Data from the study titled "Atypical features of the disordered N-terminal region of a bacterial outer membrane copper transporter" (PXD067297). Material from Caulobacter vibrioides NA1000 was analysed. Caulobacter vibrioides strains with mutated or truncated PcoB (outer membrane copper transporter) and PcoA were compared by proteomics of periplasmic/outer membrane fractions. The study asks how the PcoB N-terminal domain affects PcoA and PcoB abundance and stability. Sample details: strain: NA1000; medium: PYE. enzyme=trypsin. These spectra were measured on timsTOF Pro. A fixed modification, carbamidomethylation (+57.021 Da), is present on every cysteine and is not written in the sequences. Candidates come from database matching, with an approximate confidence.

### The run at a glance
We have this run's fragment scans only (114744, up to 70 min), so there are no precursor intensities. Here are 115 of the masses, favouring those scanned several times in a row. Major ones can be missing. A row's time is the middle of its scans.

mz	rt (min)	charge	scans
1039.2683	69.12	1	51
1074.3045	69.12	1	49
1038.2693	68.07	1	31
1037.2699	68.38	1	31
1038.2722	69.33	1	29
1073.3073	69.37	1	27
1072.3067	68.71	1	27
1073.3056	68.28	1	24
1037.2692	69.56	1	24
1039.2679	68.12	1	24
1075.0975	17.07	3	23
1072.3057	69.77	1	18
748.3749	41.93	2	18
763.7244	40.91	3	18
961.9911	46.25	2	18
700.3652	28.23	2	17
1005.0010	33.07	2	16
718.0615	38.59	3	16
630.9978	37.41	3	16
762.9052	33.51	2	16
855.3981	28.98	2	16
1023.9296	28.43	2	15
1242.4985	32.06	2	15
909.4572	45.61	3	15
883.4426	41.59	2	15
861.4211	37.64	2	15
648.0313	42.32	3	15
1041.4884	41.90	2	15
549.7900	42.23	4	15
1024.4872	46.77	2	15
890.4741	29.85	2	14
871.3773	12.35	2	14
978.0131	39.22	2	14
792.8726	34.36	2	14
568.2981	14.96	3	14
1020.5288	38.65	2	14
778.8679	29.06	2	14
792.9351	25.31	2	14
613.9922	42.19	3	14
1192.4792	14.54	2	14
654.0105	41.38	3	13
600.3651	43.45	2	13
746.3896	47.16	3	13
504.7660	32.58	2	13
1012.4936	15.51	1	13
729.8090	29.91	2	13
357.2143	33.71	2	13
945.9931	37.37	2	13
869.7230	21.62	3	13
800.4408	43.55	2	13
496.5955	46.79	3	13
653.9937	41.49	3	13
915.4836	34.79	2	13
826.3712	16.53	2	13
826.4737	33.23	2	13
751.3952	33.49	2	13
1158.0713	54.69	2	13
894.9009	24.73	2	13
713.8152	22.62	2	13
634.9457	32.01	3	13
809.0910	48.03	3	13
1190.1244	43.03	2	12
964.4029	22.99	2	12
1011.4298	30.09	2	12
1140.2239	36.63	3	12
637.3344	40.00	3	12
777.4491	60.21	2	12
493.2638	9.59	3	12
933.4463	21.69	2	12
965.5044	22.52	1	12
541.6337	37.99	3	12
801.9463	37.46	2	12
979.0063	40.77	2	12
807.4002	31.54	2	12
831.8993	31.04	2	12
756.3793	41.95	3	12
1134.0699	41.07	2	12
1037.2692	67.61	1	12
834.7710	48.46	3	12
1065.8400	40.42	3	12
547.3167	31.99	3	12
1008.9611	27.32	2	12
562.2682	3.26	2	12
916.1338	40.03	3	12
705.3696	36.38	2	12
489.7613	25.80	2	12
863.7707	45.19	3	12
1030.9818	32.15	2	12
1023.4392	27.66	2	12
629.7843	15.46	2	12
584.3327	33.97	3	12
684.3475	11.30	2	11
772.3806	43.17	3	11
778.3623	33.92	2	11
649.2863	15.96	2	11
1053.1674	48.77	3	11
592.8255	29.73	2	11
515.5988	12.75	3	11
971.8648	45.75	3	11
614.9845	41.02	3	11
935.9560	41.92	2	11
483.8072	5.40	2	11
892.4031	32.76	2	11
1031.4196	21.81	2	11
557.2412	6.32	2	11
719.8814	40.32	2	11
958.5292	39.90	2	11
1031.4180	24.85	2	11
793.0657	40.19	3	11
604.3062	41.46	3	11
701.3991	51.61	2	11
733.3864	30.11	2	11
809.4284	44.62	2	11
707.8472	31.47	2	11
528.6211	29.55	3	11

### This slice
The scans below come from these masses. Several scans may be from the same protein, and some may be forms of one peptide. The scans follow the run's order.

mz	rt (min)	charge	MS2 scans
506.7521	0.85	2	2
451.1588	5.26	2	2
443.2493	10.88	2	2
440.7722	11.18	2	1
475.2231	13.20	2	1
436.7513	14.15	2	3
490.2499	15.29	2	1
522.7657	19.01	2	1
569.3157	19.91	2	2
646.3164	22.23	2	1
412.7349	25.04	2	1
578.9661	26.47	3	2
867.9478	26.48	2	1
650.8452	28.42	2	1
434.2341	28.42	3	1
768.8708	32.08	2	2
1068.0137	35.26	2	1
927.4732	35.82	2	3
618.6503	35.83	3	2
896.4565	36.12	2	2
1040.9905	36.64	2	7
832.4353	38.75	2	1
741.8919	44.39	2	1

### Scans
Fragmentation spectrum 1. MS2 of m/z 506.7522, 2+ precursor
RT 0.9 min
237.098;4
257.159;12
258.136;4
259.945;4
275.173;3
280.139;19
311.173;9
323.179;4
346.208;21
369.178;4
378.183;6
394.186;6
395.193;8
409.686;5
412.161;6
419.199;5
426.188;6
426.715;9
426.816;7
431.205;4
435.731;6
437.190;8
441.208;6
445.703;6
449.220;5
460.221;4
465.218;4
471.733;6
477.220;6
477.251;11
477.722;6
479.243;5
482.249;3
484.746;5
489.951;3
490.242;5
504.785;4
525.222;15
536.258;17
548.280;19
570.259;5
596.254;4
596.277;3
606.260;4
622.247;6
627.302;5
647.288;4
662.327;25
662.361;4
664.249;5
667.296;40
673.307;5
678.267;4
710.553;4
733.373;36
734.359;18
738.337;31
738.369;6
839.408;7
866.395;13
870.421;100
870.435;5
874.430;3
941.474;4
Peak labels: 275.17 -> y(2); 346.21 -> y(3); 477.25 -> y(4); 548.28 -> y(5); 662.33 -> y(6); 733.37 -> y(7); 870.42 -> y(8); 941.47 -> y(9); 280.14 -> b(3); 465.22 -> b(5); 536.26 -> b(6); 667.30 -> b(7); 738.34 -> b(8); 866.40 -> b(9); 257.16 -> y(2)-H2O; 460.22 -> y(4)-NH3; 394.19 -> int AHAN
Top hit: AAHANAMAQK (firm)
Protein: Low-specificity L-threonine aldolase (CCNA_03190, A0A0H3CBP0)

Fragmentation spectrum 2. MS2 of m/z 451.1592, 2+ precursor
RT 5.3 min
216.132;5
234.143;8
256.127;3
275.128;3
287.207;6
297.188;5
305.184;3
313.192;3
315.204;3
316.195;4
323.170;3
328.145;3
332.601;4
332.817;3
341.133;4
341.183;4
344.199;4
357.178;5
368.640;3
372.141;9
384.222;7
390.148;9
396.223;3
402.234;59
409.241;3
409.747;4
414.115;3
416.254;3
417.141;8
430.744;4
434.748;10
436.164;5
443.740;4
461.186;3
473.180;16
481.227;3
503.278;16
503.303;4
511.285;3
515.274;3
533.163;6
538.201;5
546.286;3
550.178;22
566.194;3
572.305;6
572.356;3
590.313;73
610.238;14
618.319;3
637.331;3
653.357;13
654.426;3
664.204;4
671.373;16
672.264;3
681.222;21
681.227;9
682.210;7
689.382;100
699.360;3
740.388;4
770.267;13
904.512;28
Peak labels: no assignments
Top hit: unidentified

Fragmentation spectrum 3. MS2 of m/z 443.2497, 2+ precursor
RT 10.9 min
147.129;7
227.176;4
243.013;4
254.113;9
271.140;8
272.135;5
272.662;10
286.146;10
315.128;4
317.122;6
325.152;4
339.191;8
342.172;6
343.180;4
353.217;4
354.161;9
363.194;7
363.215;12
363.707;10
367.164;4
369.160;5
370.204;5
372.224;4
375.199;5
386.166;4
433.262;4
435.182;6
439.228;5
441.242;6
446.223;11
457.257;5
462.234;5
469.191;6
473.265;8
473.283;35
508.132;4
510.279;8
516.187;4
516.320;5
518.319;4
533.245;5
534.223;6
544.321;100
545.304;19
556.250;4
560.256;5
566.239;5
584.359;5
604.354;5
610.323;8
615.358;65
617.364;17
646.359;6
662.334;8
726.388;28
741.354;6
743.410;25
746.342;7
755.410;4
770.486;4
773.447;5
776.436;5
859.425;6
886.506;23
Peak labels: 473.28 -> y(4); 544.32 -> y(5); 272.66 -> y(5)^2; 615.36 -> y(6); 743.41 -> y(7); 271.14 -> b(3); 342.17 -> b(4); 726.39 -> y(7)-NH3; 254.11 -> b(3)-NH3; 325.15 -> b(4)-NH3
Top hit: AAQAAGLQR (firm)
Protein: Acetylspermidine deacetylase (CCNA_02153, A0A0H3CB98)

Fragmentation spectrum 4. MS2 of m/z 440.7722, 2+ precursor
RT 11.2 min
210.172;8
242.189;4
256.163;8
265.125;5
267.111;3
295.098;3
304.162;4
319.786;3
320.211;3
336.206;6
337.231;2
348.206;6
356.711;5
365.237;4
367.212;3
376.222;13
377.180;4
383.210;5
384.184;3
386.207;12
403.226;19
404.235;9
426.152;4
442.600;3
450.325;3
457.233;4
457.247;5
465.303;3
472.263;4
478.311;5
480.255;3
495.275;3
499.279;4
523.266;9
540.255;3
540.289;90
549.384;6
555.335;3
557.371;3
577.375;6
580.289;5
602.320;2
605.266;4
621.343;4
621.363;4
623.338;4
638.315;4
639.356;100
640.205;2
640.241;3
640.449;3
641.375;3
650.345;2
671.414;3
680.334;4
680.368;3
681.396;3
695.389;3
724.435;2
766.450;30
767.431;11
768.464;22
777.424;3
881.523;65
Peak labels: 304.16 -> y(2); 403.23 -> y(3); 540.29 -> y(4); 639.36 -> y(5); 242.19 -> b(2); 478.31 -> b(4); 577.38 -> b(5); 386.21 -> y(3)-NH3; 523.27 -> y(4)-NH3; 621.34 -> y(5)-H2O; 549.38 -> a(5)
Top hit: LKVHVER (good)
Protein: Nodulin-21 / CCC1-related protein (CCNA_00754, A0A0H3C5H0)

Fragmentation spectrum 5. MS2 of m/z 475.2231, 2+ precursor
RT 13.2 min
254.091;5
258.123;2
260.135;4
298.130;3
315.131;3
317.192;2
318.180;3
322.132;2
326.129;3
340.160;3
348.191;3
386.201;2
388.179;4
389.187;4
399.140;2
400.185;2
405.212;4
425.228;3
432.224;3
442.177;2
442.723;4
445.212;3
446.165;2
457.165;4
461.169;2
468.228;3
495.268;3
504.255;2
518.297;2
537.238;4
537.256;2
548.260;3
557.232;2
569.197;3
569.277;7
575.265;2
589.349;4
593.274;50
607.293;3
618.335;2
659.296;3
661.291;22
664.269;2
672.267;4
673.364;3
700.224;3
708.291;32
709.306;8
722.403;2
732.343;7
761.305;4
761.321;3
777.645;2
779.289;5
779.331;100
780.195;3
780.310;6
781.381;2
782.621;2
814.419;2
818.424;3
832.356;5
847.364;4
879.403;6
Peak labels: 405.21 -> y(3); 593.27 -> y(5); 708.29 -> y(6); 779.33 -> y(7); 388.18 -> y(3)-NH3; 575.27 -> y(5)-H2O; 761.32 -> y(7)-H2O
Top hit: AVADGMTER (firm)
Protein: Acetylspermidine deacetylase (CCNA_02153, A0A0H3CB98)

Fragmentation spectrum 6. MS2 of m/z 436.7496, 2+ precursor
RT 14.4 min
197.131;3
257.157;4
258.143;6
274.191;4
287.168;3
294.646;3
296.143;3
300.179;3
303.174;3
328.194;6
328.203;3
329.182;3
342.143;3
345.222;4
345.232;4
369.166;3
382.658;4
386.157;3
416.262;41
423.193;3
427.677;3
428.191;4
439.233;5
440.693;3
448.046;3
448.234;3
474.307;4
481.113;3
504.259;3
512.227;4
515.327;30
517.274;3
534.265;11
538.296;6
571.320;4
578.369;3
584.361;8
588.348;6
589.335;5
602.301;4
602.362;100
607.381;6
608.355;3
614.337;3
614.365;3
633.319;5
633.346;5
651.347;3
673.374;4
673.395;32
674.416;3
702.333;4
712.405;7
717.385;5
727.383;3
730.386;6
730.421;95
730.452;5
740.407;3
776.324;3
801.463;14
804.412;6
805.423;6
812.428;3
Peak labels: 274.19 -> y(2); 345.22 -> y(3); 416.26 -> y(4); 515.33 -> y(5); 602.36 -> y(6); 673.40 -> y(7); 730.42 -> y(8); 801.46 -> y(9); 257.16 -> y(2)-NH3; 328.19 -> y(3)-NH3; 584.36 -> y(6)-H2O; 712.41 -> y(8)-H2O; 439.23 -> b(6)-H2O; 258.14 -> int ASV; 329.18 -> int ASVA
Top hit: AAGASVAAVR (firm)
Protein: Acetylspermidine deacetylase (CCNA_02153, A0A0H3CB98)

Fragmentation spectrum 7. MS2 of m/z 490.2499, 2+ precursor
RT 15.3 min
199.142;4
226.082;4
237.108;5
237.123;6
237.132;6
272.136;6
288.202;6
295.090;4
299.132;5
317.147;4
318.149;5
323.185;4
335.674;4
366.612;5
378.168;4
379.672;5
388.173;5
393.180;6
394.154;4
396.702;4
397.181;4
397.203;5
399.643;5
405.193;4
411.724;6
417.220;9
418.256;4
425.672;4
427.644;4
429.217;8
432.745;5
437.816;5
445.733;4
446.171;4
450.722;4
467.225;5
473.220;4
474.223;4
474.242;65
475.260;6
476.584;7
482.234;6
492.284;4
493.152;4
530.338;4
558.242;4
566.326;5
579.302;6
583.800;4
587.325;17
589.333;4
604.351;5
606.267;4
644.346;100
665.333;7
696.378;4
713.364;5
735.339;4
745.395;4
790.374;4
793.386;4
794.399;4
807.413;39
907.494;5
Peak labels: 417.22 -> y(3); 474.24 -> y(4); 587.33 -> y(5); 644.35 -> y(6); 807.41 -> y(7); 393.18 -> b(4); 272.14 -> y(2)-NH3; 790.37 -> y(7)-NH3; 445.73 -> y(8)-H2O^2; 318.15 -> b(3)-H2O
Top hit: ATYGIGQNR (firm)
Protein: DUF5655 domain-containing protein (CCNA_02556, A0A0H3CAY4)

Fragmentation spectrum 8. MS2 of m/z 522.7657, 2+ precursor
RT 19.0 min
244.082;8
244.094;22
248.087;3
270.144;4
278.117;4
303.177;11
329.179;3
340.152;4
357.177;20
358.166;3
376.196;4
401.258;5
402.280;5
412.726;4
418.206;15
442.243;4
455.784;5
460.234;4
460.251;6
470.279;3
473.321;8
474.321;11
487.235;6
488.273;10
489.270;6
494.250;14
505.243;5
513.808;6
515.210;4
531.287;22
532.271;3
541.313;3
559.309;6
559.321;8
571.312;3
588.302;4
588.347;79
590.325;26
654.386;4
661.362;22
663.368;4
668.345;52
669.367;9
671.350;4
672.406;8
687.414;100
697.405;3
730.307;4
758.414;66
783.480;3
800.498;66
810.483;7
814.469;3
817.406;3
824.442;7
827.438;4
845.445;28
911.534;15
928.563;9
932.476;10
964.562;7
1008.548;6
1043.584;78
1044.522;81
Peak labels: 303.18 -> y(3); 418.21 -> y(4); 531.29 -> y(5); 668.35 -> y(6); 824.44 -> y(8); 412.73 -> y(8)^2; 494.25 -> y(9)^2; 278.12 -> b(3); 1044.52 -> prec
Top hit: GYGVHLDGAR (good)
Protein: Low-specificity L-threonine aldolase (CCNA_03190, A0A0H3CBP0)
Further peaks fit a co-eluting peptide: DQLVDAVRK [z=2] - 244.09 -> b(2); 357.18 -> b(3); 402.28 -> y(3); 473.32 -> y(4); 588.35 -> y(5); 687.41 -> y(6); 800.50 -> y(7); 928.56 -> y(8)

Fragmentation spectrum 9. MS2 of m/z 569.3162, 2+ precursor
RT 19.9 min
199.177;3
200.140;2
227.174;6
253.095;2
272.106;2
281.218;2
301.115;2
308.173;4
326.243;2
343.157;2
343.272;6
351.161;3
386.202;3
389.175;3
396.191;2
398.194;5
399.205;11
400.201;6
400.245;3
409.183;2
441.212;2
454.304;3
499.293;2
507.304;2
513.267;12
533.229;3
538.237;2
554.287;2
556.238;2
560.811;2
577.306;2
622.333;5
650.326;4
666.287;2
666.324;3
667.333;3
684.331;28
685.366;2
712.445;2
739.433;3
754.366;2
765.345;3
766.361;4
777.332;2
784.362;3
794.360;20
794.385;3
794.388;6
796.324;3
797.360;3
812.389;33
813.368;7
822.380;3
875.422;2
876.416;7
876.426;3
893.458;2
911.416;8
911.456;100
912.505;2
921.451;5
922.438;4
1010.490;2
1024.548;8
Peak labels: 684.33 -> y(6); 812.39 -> y(7); 911.46 -> y(8); 1024.55 -> y(9); 227.17 -> b(2); 326.24 -> b(3); 454.30 -> b(4); 739.43 -> b(7); 666.32 -> y(6)-H2O; 794.39 -> y(7)-H2O; 893.46 -> y(8)-H2O; 199.18 -> a(2); 253.10 -> int HD; 301.12 -> int QDG; 308.17 -> int GIH
Top hit: LIVQDGIHDK (firm)
Protein: Alpha-ketoglutaric semialdehyde dehydrogenase xylA (xylA, A0A0H3C801)

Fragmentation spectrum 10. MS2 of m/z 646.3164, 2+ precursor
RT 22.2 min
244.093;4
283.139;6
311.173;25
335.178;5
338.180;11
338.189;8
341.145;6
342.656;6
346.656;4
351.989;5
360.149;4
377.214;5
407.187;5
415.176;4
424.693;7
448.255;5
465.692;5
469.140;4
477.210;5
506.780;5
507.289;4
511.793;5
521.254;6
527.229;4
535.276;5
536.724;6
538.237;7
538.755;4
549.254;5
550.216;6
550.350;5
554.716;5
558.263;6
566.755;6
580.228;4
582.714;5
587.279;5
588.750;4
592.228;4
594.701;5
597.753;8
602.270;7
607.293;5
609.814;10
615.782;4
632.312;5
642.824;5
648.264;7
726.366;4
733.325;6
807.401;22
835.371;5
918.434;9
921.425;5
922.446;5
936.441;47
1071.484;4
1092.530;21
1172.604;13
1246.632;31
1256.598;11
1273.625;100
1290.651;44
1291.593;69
Peak labels: 335.18 -> y(3); 448.26 -> y(4); 807.40 -> y(8); 936.44 -> y(9); 1092.53 -> y(11); 632.31 -> y(6)-NH3; 918.43 -> y(9)-H2O; 338.18 -> b(4)-H2O; 1071.48 -> b(11)-NH3
Top hit: QAGVEGTNSLMGK (good)
Protein: TIGR02594 family protein (CCNA_03348, A0A0H3CBC8)

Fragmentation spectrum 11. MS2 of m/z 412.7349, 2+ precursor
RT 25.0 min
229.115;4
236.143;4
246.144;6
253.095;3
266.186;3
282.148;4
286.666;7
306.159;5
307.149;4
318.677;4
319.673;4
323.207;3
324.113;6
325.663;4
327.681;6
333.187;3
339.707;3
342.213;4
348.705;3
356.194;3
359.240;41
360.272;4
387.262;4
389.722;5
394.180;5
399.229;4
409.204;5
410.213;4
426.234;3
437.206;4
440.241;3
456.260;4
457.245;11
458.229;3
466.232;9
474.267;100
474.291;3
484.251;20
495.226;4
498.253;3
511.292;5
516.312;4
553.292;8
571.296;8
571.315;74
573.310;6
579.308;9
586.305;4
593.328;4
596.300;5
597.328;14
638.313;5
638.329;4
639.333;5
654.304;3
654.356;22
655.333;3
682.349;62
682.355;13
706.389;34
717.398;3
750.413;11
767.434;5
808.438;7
Peak labels: 359.24 -> y(3); 474.27 -> y(4); 571.32 -> y(5); 654.36 -> y(6); 327.68 -> y(6)^2; 767.43 -> y(7); 466.23 -> b(5); 579.31 -> b(6); 342.21 -> y(3)-NH3; 456.26 -> y(4)-H2O; 457.25 -> y(4)-NH3; 318.68 -> y(6)-H2O^2; 750.41 -> y(7)-NH3; 236.14 -> b(3)-H2O; 333.19 -> b(4)-H2O; 229.12 -> int DL; 409.20 -> int LT(-h2o)PD
Top hit: GLT(-h2o)PDLAR (good)
Protein: Nodulin-21 / CCC1-related protein (CCNA_00754, A0A0H3C5H0)

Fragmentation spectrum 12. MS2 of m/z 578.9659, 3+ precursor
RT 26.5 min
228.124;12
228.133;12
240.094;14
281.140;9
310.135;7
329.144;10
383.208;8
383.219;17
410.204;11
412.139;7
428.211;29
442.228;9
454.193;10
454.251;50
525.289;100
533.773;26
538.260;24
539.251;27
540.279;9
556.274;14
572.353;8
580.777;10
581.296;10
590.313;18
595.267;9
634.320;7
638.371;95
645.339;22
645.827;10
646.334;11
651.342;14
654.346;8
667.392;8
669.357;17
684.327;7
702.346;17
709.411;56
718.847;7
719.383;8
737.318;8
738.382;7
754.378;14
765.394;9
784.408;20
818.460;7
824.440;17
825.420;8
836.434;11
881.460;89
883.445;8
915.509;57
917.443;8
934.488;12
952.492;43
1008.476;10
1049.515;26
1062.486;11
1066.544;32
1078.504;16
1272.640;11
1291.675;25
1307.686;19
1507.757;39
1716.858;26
Peak labels: 383.22 -> y(3); 454.25 -> y(4); 525.29 -> y(5); 638.37 -> y(6); 709.41 -> y(7); 824.44 -> y(8); 881.46 -> y(9); 952.49 -> y(10); 1066.54 -> y(11); 533.77 -> y(11)^2; 590.31 -> y(12)^2; 1307.69 -> y(13); 654.35 -> y(13)^2; 1507.76 -> y(15); 754.38 -> y(15)^2; 228.13 -> b(2); 428.21 -> b(4); 556.27 -> b(5); 669.36 -> b(6); 934.49 -> y(10)-H2O; 1049.52 -> y(11)-NH3; 645.34 -> y(13)-H2O^2; 645.83 -> y(13)-NH3^2; 410.20 -> b(4)-H2O; 538.26 -> b(5)-H2O; 539.25 -> b(5)-NH3; 651.34 -> b(6)-H2O; 765.39 -> b(7)-H2O; 836.43 -> b(8)-H2O; 1008.48 -> b(10)-H2O; 329.14 -> int AEQ; 442.23 -> int AEQL; 646.33 -> y(13)-NH3^2 13C
Top hit: QVAEQLNAGDALAAHAR (firm)
Protein: Nodulin-21 / CCC1-related protein (CCNA_00754, A0A0H3C5H0)
Further peaks fit a co-eluting peptide: NEPVM(ox)GAIVGR [z=2] - 572.35 -> y(6); 719.38 -> y(7); 818.46 -> y(8); 915.51 -> y(9)

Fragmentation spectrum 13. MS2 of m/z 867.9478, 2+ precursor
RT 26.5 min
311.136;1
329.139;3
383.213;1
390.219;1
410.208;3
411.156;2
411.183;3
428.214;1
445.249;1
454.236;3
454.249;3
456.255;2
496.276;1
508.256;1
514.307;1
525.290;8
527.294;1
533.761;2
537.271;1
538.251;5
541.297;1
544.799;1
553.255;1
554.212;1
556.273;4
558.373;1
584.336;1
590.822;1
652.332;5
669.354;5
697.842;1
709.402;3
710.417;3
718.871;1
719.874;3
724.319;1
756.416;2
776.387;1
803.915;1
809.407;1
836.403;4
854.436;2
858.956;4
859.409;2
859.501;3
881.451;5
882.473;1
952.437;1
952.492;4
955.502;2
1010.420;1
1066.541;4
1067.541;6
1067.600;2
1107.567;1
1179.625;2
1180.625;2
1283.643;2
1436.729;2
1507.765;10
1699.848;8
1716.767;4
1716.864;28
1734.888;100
The same neutral mass as scan 12, in a different charge state and at about the same time. The peaks in common include that scan's y(3), y(4), y(5), y(7), y(9), y(10), y(11) and y(15).
Peak labels: 383.21 -> y(3); 454.25 -> y(4); 525.29 -> y(5); 709.40 -> y(7); 881.45 -> y(9); 952.49 -> y(10); 1066.54 -> y(11); 1179.63 -> y(12); 1436.73 -> y(14); 718.87 -> y(14)^2; 1507.77 -> y(15); 803.92 -> y(16)^2; 428.21 -> b(4); 556.27 -> b(5); 669.35 -> b(6); 854.44 -> b(8); 508.26 -> y(5)-NH3; 410.21 -> b(4)-H2O; 411.18 -> b(4)-NH3; 538.25 -> b(5)-H2O; 652.33 -> b(6)-NH3; 858.96 -> prec-H2O^2; 1734.89 -> prec; 1180.63 -> y(12) 13C
Top hit: QVAEQLNAGDALAAHAR (firm)
Protein: Nodulin-21 / CCC1-related protein (CCNA_00754, A0A0H3C5H0)

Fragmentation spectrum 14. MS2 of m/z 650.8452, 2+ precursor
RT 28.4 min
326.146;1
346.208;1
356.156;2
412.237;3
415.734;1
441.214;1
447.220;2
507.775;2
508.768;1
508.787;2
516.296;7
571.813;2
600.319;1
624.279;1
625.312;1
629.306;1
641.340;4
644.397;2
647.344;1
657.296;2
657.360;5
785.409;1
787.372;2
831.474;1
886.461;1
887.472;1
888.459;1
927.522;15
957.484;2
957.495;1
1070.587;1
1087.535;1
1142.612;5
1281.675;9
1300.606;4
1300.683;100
Peak labels: 516.30 -> y(4); 644.40 -> y(5); 415.73 -> y(6)^2; 927.52 -> y(7); 507.78 -> y(8)^2; 1142.61 -> y(10); 571.81 -> y(10)^2; 600.32 -> y(11)^2; 657.30 -> b(7); 785.41 -> b(8); 356.16 -> b(5)-H2O; 629.31 -> a(7); 1300.68 -> prec; 412.24 -> int PWK
Top hit: TGGASPWKPMLR (firm)
Protein: Nodulin-21 / CCC1-related protein (CCNA_00754, A0A0H3C5H0)
Further peaks fit a co-eluting peptide: IDLATQPIGQDK [z=2] - 447.22 -> y(4); 657.36 -> y(6); 886.46 -> y(8); 957.50 -> y(9); 1070.59 -> y(10)

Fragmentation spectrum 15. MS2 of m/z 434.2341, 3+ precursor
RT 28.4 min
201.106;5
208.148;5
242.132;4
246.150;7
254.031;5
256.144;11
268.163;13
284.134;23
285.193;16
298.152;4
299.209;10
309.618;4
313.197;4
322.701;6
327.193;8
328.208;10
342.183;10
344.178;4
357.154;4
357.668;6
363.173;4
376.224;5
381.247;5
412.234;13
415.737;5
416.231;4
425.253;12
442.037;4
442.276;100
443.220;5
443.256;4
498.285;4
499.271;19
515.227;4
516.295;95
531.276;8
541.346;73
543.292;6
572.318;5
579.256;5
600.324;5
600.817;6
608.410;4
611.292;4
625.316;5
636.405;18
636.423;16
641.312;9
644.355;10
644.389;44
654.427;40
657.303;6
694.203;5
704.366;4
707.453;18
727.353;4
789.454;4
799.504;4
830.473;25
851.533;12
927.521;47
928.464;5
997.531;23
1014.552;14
Same neutral mass as scan 14, in a different charge state and at about the same time. Recurring here: that scan's b(7), y(4), y(5), y(6)^2, y(7) and y(11)^2.
Peak labels: 516.30 -> y(4); 644.39 -> y(5); 322.70 -> y(5)^2; 830.47 -> y(6); 415.74 -> y(6)^2; 927.52 -> y(7); 1014.55 -> y(8); 543.29 -> y(9)^2; 600.32 -> y(11)^2; 657.30 -> b(7); 498.29 -> y(4)-H2O; 499.27 -> y(4)-NH3; 997.53 -> y(8)-NH3; 342.18 -> int PML; 412.23 -> int PWK
Top hit: TGGASPWKPMLR (firm)
Protein: Nodulin-21 / CCC1-related protein (CCNA_00754, A0A0H3C5H0)

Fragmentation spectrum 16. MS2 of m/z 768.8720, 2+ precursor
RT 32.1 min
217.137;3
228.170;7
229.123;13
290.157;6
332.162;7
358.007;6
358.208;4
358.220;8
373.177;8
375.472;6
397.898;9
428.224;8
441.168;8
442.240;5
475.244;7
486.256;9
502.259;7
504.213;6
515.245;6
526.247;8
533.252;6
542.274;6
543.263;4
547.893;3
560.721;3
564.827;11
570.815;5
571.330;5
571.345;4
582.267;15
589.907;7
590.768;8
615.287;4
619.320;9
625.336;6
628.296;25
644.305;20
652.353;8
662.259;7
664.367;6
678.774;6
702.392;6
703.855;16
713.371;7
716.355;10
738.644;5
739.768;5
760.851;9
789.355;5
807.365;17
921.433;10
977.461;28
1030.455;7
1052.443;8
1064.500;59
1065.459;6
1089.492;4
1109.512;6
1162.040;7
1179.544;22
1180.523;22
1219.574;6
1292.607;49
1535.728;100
Peak labels: 428.22 -> y(4); 543.26 -> y(5); 644.31 -> y(6); 807.37 -> y(7); 977.46 -> y(9); 1064.50 -> y(10); 1179.54 -> y(11); 1292.61 -> y(12); 358.22 -> b(3); 1109.51 -> b(10); 789.36 -> y(7)-H2O; 542.27 -> b(5)-H2O; 217.14 -> a(2)
Top hit: MLLDSGLYTDHSGK (firm)
Protein: TIGR02594 family protein (CCNA_03348, A0A0H3CBC8)

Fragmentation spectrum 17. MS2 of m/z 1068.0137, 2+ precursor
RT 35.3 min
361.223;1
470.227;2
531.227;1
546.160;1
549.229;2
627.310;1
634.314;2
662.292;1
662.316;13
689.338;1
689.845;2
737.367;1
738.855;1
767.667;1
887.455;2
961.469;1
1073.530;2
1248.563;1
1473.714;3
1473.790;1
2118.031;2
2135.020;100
Peak labels: 887.46 -> y(8); 1073.53 -> y(10); 1473.71 -> y(14); 737.37 -> y(14)^2; 549.23 -> b(6); 662.32 -> b(7); 961.47 -> b(10); 1248.56 -> b(13); 531.23 -> b(6)-H2O; 2135.02 -> prec
Top hit: SGEGAFLPTTTGEPANTSLER (good)
Protein: TIGR02594 family protein (CCNA_03348, A0A0H3CBC8)

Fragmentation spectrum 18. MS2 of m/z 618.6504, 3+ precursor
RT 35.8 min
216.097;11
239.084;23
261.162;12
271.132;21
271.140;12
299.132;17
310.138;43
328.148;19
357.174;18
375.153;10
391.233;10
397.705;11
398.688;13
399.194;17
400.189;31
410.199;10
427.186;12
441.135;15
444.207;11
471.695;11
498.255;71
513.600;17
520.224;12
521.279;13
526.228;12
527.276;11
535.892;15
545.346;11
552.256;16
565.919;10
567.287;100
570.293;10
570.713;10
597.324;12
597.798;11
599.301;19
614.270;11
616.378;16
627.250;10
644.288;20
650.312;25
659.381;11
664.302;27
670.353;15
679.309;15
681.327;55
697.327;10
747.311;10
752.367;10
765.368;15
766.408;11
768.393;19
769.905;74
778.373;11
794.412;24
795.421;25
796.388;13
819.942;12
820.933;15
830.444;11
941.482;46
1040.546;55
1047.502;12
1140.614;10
Peak labels: 567.29 -> y(5); 681.33 -> y(6); 794.41 -> y(7); 397.71 -> y(7)^2; 941.48 -> y(8); 1040.55 -> y(9); 670.35 -> y(12)^2; 216.10 -> b(3); 644.29 -> b(7); 664.30 -> y(6)-NH3; 597.32 -> y(11)-NH3^2; 299.13 -> b(4)-H2O; 796.39 -> b(9)-H2O; 310.14 -> int PTE-H2O; 328.15 -> int PTE; 498.26 -> int PTEAV
Top hit: AGSTPTEAVVFLNPDHAK (good)
Protein: Low-specificity L-threonine aldolase (CCNA_03190, A0A0H3CBP0)

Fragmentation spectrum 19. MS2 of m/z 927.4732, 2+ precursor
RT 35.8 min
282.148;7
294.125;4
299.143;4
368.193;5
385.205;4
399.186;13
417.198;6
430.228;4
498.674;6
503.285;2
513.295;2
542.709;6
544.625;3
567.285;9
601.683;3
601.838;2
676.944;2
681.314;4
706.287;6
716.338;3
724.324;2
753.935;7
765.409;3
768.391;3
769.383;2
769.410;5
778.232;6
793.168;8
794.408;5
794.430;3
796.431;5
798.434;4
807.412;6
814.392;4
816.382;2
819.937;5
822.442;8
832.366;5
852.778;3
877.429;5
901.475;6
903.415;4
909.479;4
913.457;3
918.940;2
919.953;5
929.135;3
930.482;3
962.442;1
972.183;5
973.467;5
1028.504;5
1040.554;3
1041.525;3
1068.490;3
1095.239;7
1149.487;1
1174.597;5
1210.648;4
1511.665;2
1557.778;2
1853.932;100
The same neutral mass as scan 18, in a different charge state and at about the same time. Shared peaks include scan 18's y(5), y(7) and y(9).
Peak labels: 567.29 -> y(5); 794.41 -> y(7); 1040.55 -> y(9); 1210.65 -> y(11); 769.41 -> y(14)^2; 819.94 -> y(15)^2; 814.39 -> b(9); 913.46 -> b(10); 1853.93 -> prec
Top hit: AGSTPTEAVVFLNPDHAK (good)
Protein: Low-specificity L-threonine aldolase (CCNA_03190, A0A0H3CBP0)

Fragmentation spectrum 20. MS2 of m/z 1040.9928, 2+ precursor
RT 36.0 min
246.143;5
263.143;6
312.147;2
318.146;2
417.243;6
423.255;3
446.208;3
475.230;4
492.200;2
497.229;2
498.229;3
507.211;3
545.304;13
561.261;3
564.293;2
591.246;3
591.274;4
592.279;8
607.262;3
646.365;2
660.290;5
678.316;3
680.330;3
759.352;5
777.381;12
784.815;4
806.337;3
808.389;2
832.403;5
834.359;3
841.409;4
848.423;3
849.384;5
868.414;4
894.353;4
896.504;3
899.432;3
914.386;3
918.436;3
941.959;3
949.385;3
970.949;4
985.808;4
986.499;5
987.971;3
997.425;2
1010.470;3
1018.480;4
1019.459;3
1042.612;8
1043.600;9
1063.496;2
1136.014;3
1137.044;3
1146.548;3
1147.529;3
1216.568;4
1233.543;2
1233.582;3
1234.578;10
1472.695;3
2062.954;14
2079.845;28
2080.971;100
Peak labels: 545.30 -> y(5); 832.40 -> y(8); 1018.48 -> y(10); 1146.55 -> y(11); 1233.58 -> y(12); 492.20 -> b(5); 591.27 -> b(6); 678.32 -> b(7); 777.38 -> b(8); 848.42 -> b(9); 1063.50 -> b(11); 1216.57 -> y(12)-NH3; 1472.70 -> y(15)-H2O; 868.41 -> y(17)-NH3^2; 660.29 -> b(7)-H2O; 759.35 -> b(8)-H2O; 2080.97 -> prec
Top hit: AAGEYVSVASQADSEAADLAR (good)
Protein: Nodulin-21 / CCC1-related protein (CCNA_00754, A0A0H3C5H0)

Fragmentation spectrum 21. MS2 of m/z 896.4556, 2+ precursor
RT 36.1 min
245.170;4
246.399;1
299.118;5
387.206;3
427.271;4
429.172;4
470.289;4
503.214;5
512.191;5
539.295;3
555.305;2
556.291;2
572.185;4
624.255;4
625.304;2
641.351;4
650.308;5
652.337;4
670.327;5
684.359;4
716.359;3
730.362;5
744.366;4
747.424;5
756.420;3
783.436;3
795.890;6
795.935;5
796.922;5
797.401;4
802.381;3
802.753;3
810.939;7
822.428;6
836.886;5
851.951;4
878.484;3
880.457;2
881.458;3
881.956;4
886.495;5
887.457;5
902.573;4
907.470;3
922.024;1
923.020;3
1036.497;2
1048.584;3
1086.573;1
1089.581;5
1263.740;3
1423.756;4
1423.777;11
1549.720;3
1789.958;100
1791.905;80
Peak labels: no assignments
Top hit: unidentified

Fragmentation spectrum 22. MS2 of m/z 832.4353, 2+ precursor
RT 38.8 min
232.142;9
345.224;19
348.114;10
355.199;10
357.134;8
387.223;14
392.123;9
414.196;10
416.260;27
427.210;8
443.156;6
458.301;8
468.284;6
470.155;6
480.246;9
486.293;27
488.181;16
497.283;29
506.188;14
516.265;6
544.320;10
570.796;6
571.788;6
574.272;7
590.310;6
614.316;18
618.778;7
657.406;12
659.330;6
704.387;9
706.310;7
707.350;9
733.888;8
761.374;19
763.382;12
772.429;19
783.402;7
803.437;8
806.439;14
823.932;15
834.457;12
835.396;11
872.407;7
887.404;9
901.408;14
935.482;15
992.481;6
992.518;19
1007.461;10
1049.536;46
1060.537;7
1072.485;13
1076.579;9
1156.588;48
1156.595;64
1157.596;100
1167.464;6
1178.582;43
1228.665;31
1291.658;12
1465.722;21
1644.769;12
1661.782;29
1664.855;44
Peak labels: 232.14 -> y(2); 345.22 -> y(3); 416.26 -> y(4); 544.32 -> y(5); 657.41 -> y(6); 772.43 -> y(7); 935.48 -> y(8); 992.52 -> y(9); 1049.54 -> y(10); 1178.58 -> y(11); 1291.66 -> y(12); 1465.72 -> y(14); 486.29 -> b(5); 1007.46 -> b(10); 516.27 -> y(10)-H2O^2; 355.20 -> b(4)-H2O; 468.28 -> b(5)-H2O; 823.93 -> prec-NH3^2; 387.22 -> int VSSL
Top hit: VVSSLEGGYDLQALGR (firm)
Protein: Acetylspermidine deacetylase (CCNA_02153, A0A0H3CB98)
Further peaks fit a co-eluting peptide: TMDSAPGQLGPMFGPR [z=2] - 506.19 -> b(5); 761.37 -> y(7); 901.41 -> b(9); 1156.59 -> y(11)

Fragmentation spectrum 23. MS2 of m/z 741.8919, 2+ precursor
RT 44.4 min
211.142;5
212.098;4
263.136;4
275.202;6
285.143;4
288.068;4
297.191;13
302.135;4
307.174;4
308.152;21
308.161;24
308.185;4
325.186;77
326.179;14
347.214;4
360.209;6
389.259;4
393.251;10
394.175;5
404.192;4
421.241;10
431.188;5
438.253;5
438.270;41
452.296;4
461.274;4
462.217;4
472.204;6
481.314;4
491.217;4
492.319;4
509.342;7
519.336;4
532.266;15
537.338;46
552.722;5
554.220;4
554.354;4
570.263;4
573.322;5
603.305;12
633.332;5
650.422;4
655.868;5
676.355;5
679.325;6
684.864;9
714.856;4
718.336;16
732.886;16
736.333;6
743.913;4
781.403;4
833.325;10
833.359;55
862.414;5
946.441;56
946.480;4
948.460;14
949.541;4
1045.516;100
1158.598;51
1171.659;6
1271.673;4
Peak labels: 532.27 -> y(4); 603.31 -> y(5); 718.34 -> y(6); 833.36 -> y(7); 946.44 -> y(8); 1045.52 -> y(9); 1158.60 -> y(10); 1271.67 -> y(11); 684.86 -> y(12)^2; 325.19 -> b(3); 438.27 -> b(4); 537.34 -> b(5); 650.42 -> b(6); 676.36 -> y(12)-NH3^2; 307.17 -> b(3)-H2O; 308.16 -> b(3)-NH3; 421.24 -> b(4)-NH3; 519.34 -> b(5)-H2O; 297.19 -> a(3); 509.34 -> a(5); 732.89 -> prec-H2O^2; 211.14 -> int PL
Top hit: NPLIVLDDADLER (firm)
Protein: Alpha-ketoglutaric semialdehyde dehydrogenase xylA (xylA, A0A0H3C801)

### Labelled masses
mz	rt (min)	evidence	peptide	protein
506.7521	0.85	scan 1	AAHANAMAQK	Low-specificity L-threonine aldolase (A0A0H3CBP0)
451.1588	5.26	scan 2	not assigned	-
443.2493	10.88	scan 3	AAQAAGLQR	Acetylspermidine deacetylase (A0A0H3CB98)
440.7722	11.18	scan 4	LKVHVER	Nodulin-21 / CCC1-related protein (A0A0H3C5H0)
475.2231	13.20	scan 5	AVADGMTER	Acetylspermidine deacetylase (A0A0H3CB98)
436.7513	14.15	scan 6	AAGASVAAVR	Acetylspermidine deacetylase (A0A0H3CB98)
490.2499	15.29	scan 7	ATYGIGQNR	DUF5655 domain-containing protein (A0A0H3CAY4)
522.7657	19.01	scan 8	GYGVHLDGAR	Low-specificity L-threonine aldolase (A0A0H3CBP0)
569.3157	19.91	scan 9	LIVQDGIHDK	xylA
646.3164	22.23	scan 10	QAGVEGTNSLMGK	TIGR02594 family protein (A0A0H3CBC8)
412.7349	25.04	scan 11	GLT(-h2o)PDLAR	Nodulin-21 / CCC1-related protein (A0A0H3C5H0)
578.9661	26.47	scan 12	QVAEQLNAGDALAAHAR	Nodulin-21 / CCC1-related protein (A0A0H3C5H0)
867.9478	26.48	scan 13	QVAEQLNAGDALAAHAR	Nodulin-21 / CCC1-related protein (A0A0H3C5H0)
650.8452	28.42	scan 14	TGGASPWKPMLR	Nodulin-21 / CCC1-related protein (A0A0H3C5H0)
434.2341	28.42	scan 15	TGGASPWKPMLR	Nodulin-21 / CCC1-related protein (A0A0H3C5H0)
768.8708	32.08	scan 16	MLLDSGLYTDHSGK	TIGR02594 family protein (A0A0H3CBC8)
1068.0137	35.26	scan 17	SGEGAFLPTTTGEPANTSLER	TIGR02594 family protein (A0A0H3CBC8)
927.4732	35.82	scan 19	AGSTPTEAVVFLNPDHAK	Low-specificity L-threonine aldolase (A0A0H3CBP0)
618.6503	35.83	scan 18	AGSTPTEAVVFLNPDHAK	Low-specificity L-threonine aldolase (A0A0H3CBP0)
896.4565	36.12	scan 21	not assigned	-
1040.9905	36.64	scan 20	AAGEYVSVASQADSEAADLAR	Nodulin-21 / CCC1-related protein (A0A0H3C5H0)
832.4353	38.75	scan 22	VVSSLEGGYDLQALGR	Acetylspermidine deacetylase (A0A0H3CB98)
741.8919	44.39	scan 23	NPLIVLDDADLER	xylA

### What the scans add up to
- Scans 1, 8, 18 and 19: 3 peptides of Low-specificity L-threonine aldolase (CCNA_03190, A0A0H3CBP0). These scans cover residues 171-180, 209-226 and 266-275 of its 344 residues.
- Scans 3, 5, 6 and 22: 4 peptides of Acetylspermidine deacetylase (CCNA_02153, A0A0H3CB98). These scans cover residues 96-114, 146-154 and 279-294 of its 306 residues.
- Scans 4, 11, 12, 13, 14, 15 and 20: 5 peptides of Nodulin-21 / CCC1-related protein (CCNA_00754, A0A0H3C5H0). These scans cover residues 4-10, 66-86, 110-134 and 199-210 of its 233 residues.
- Scans 9 and 23: 2 peptides of Alpha-ketoglutaric semialdehyde dehydrogenase xylA (xylA, A0A0H3C801). These scans cover residues 252-264 and 287-296 of its 478 residues.
- Scans 10, 16 and 17: 3 peptides of TIGR02594 family protein (CCNA_03348, A0A0H3CBC8). These scans cover residues 115-128, 138-158 and 230-242 of its 318 residues.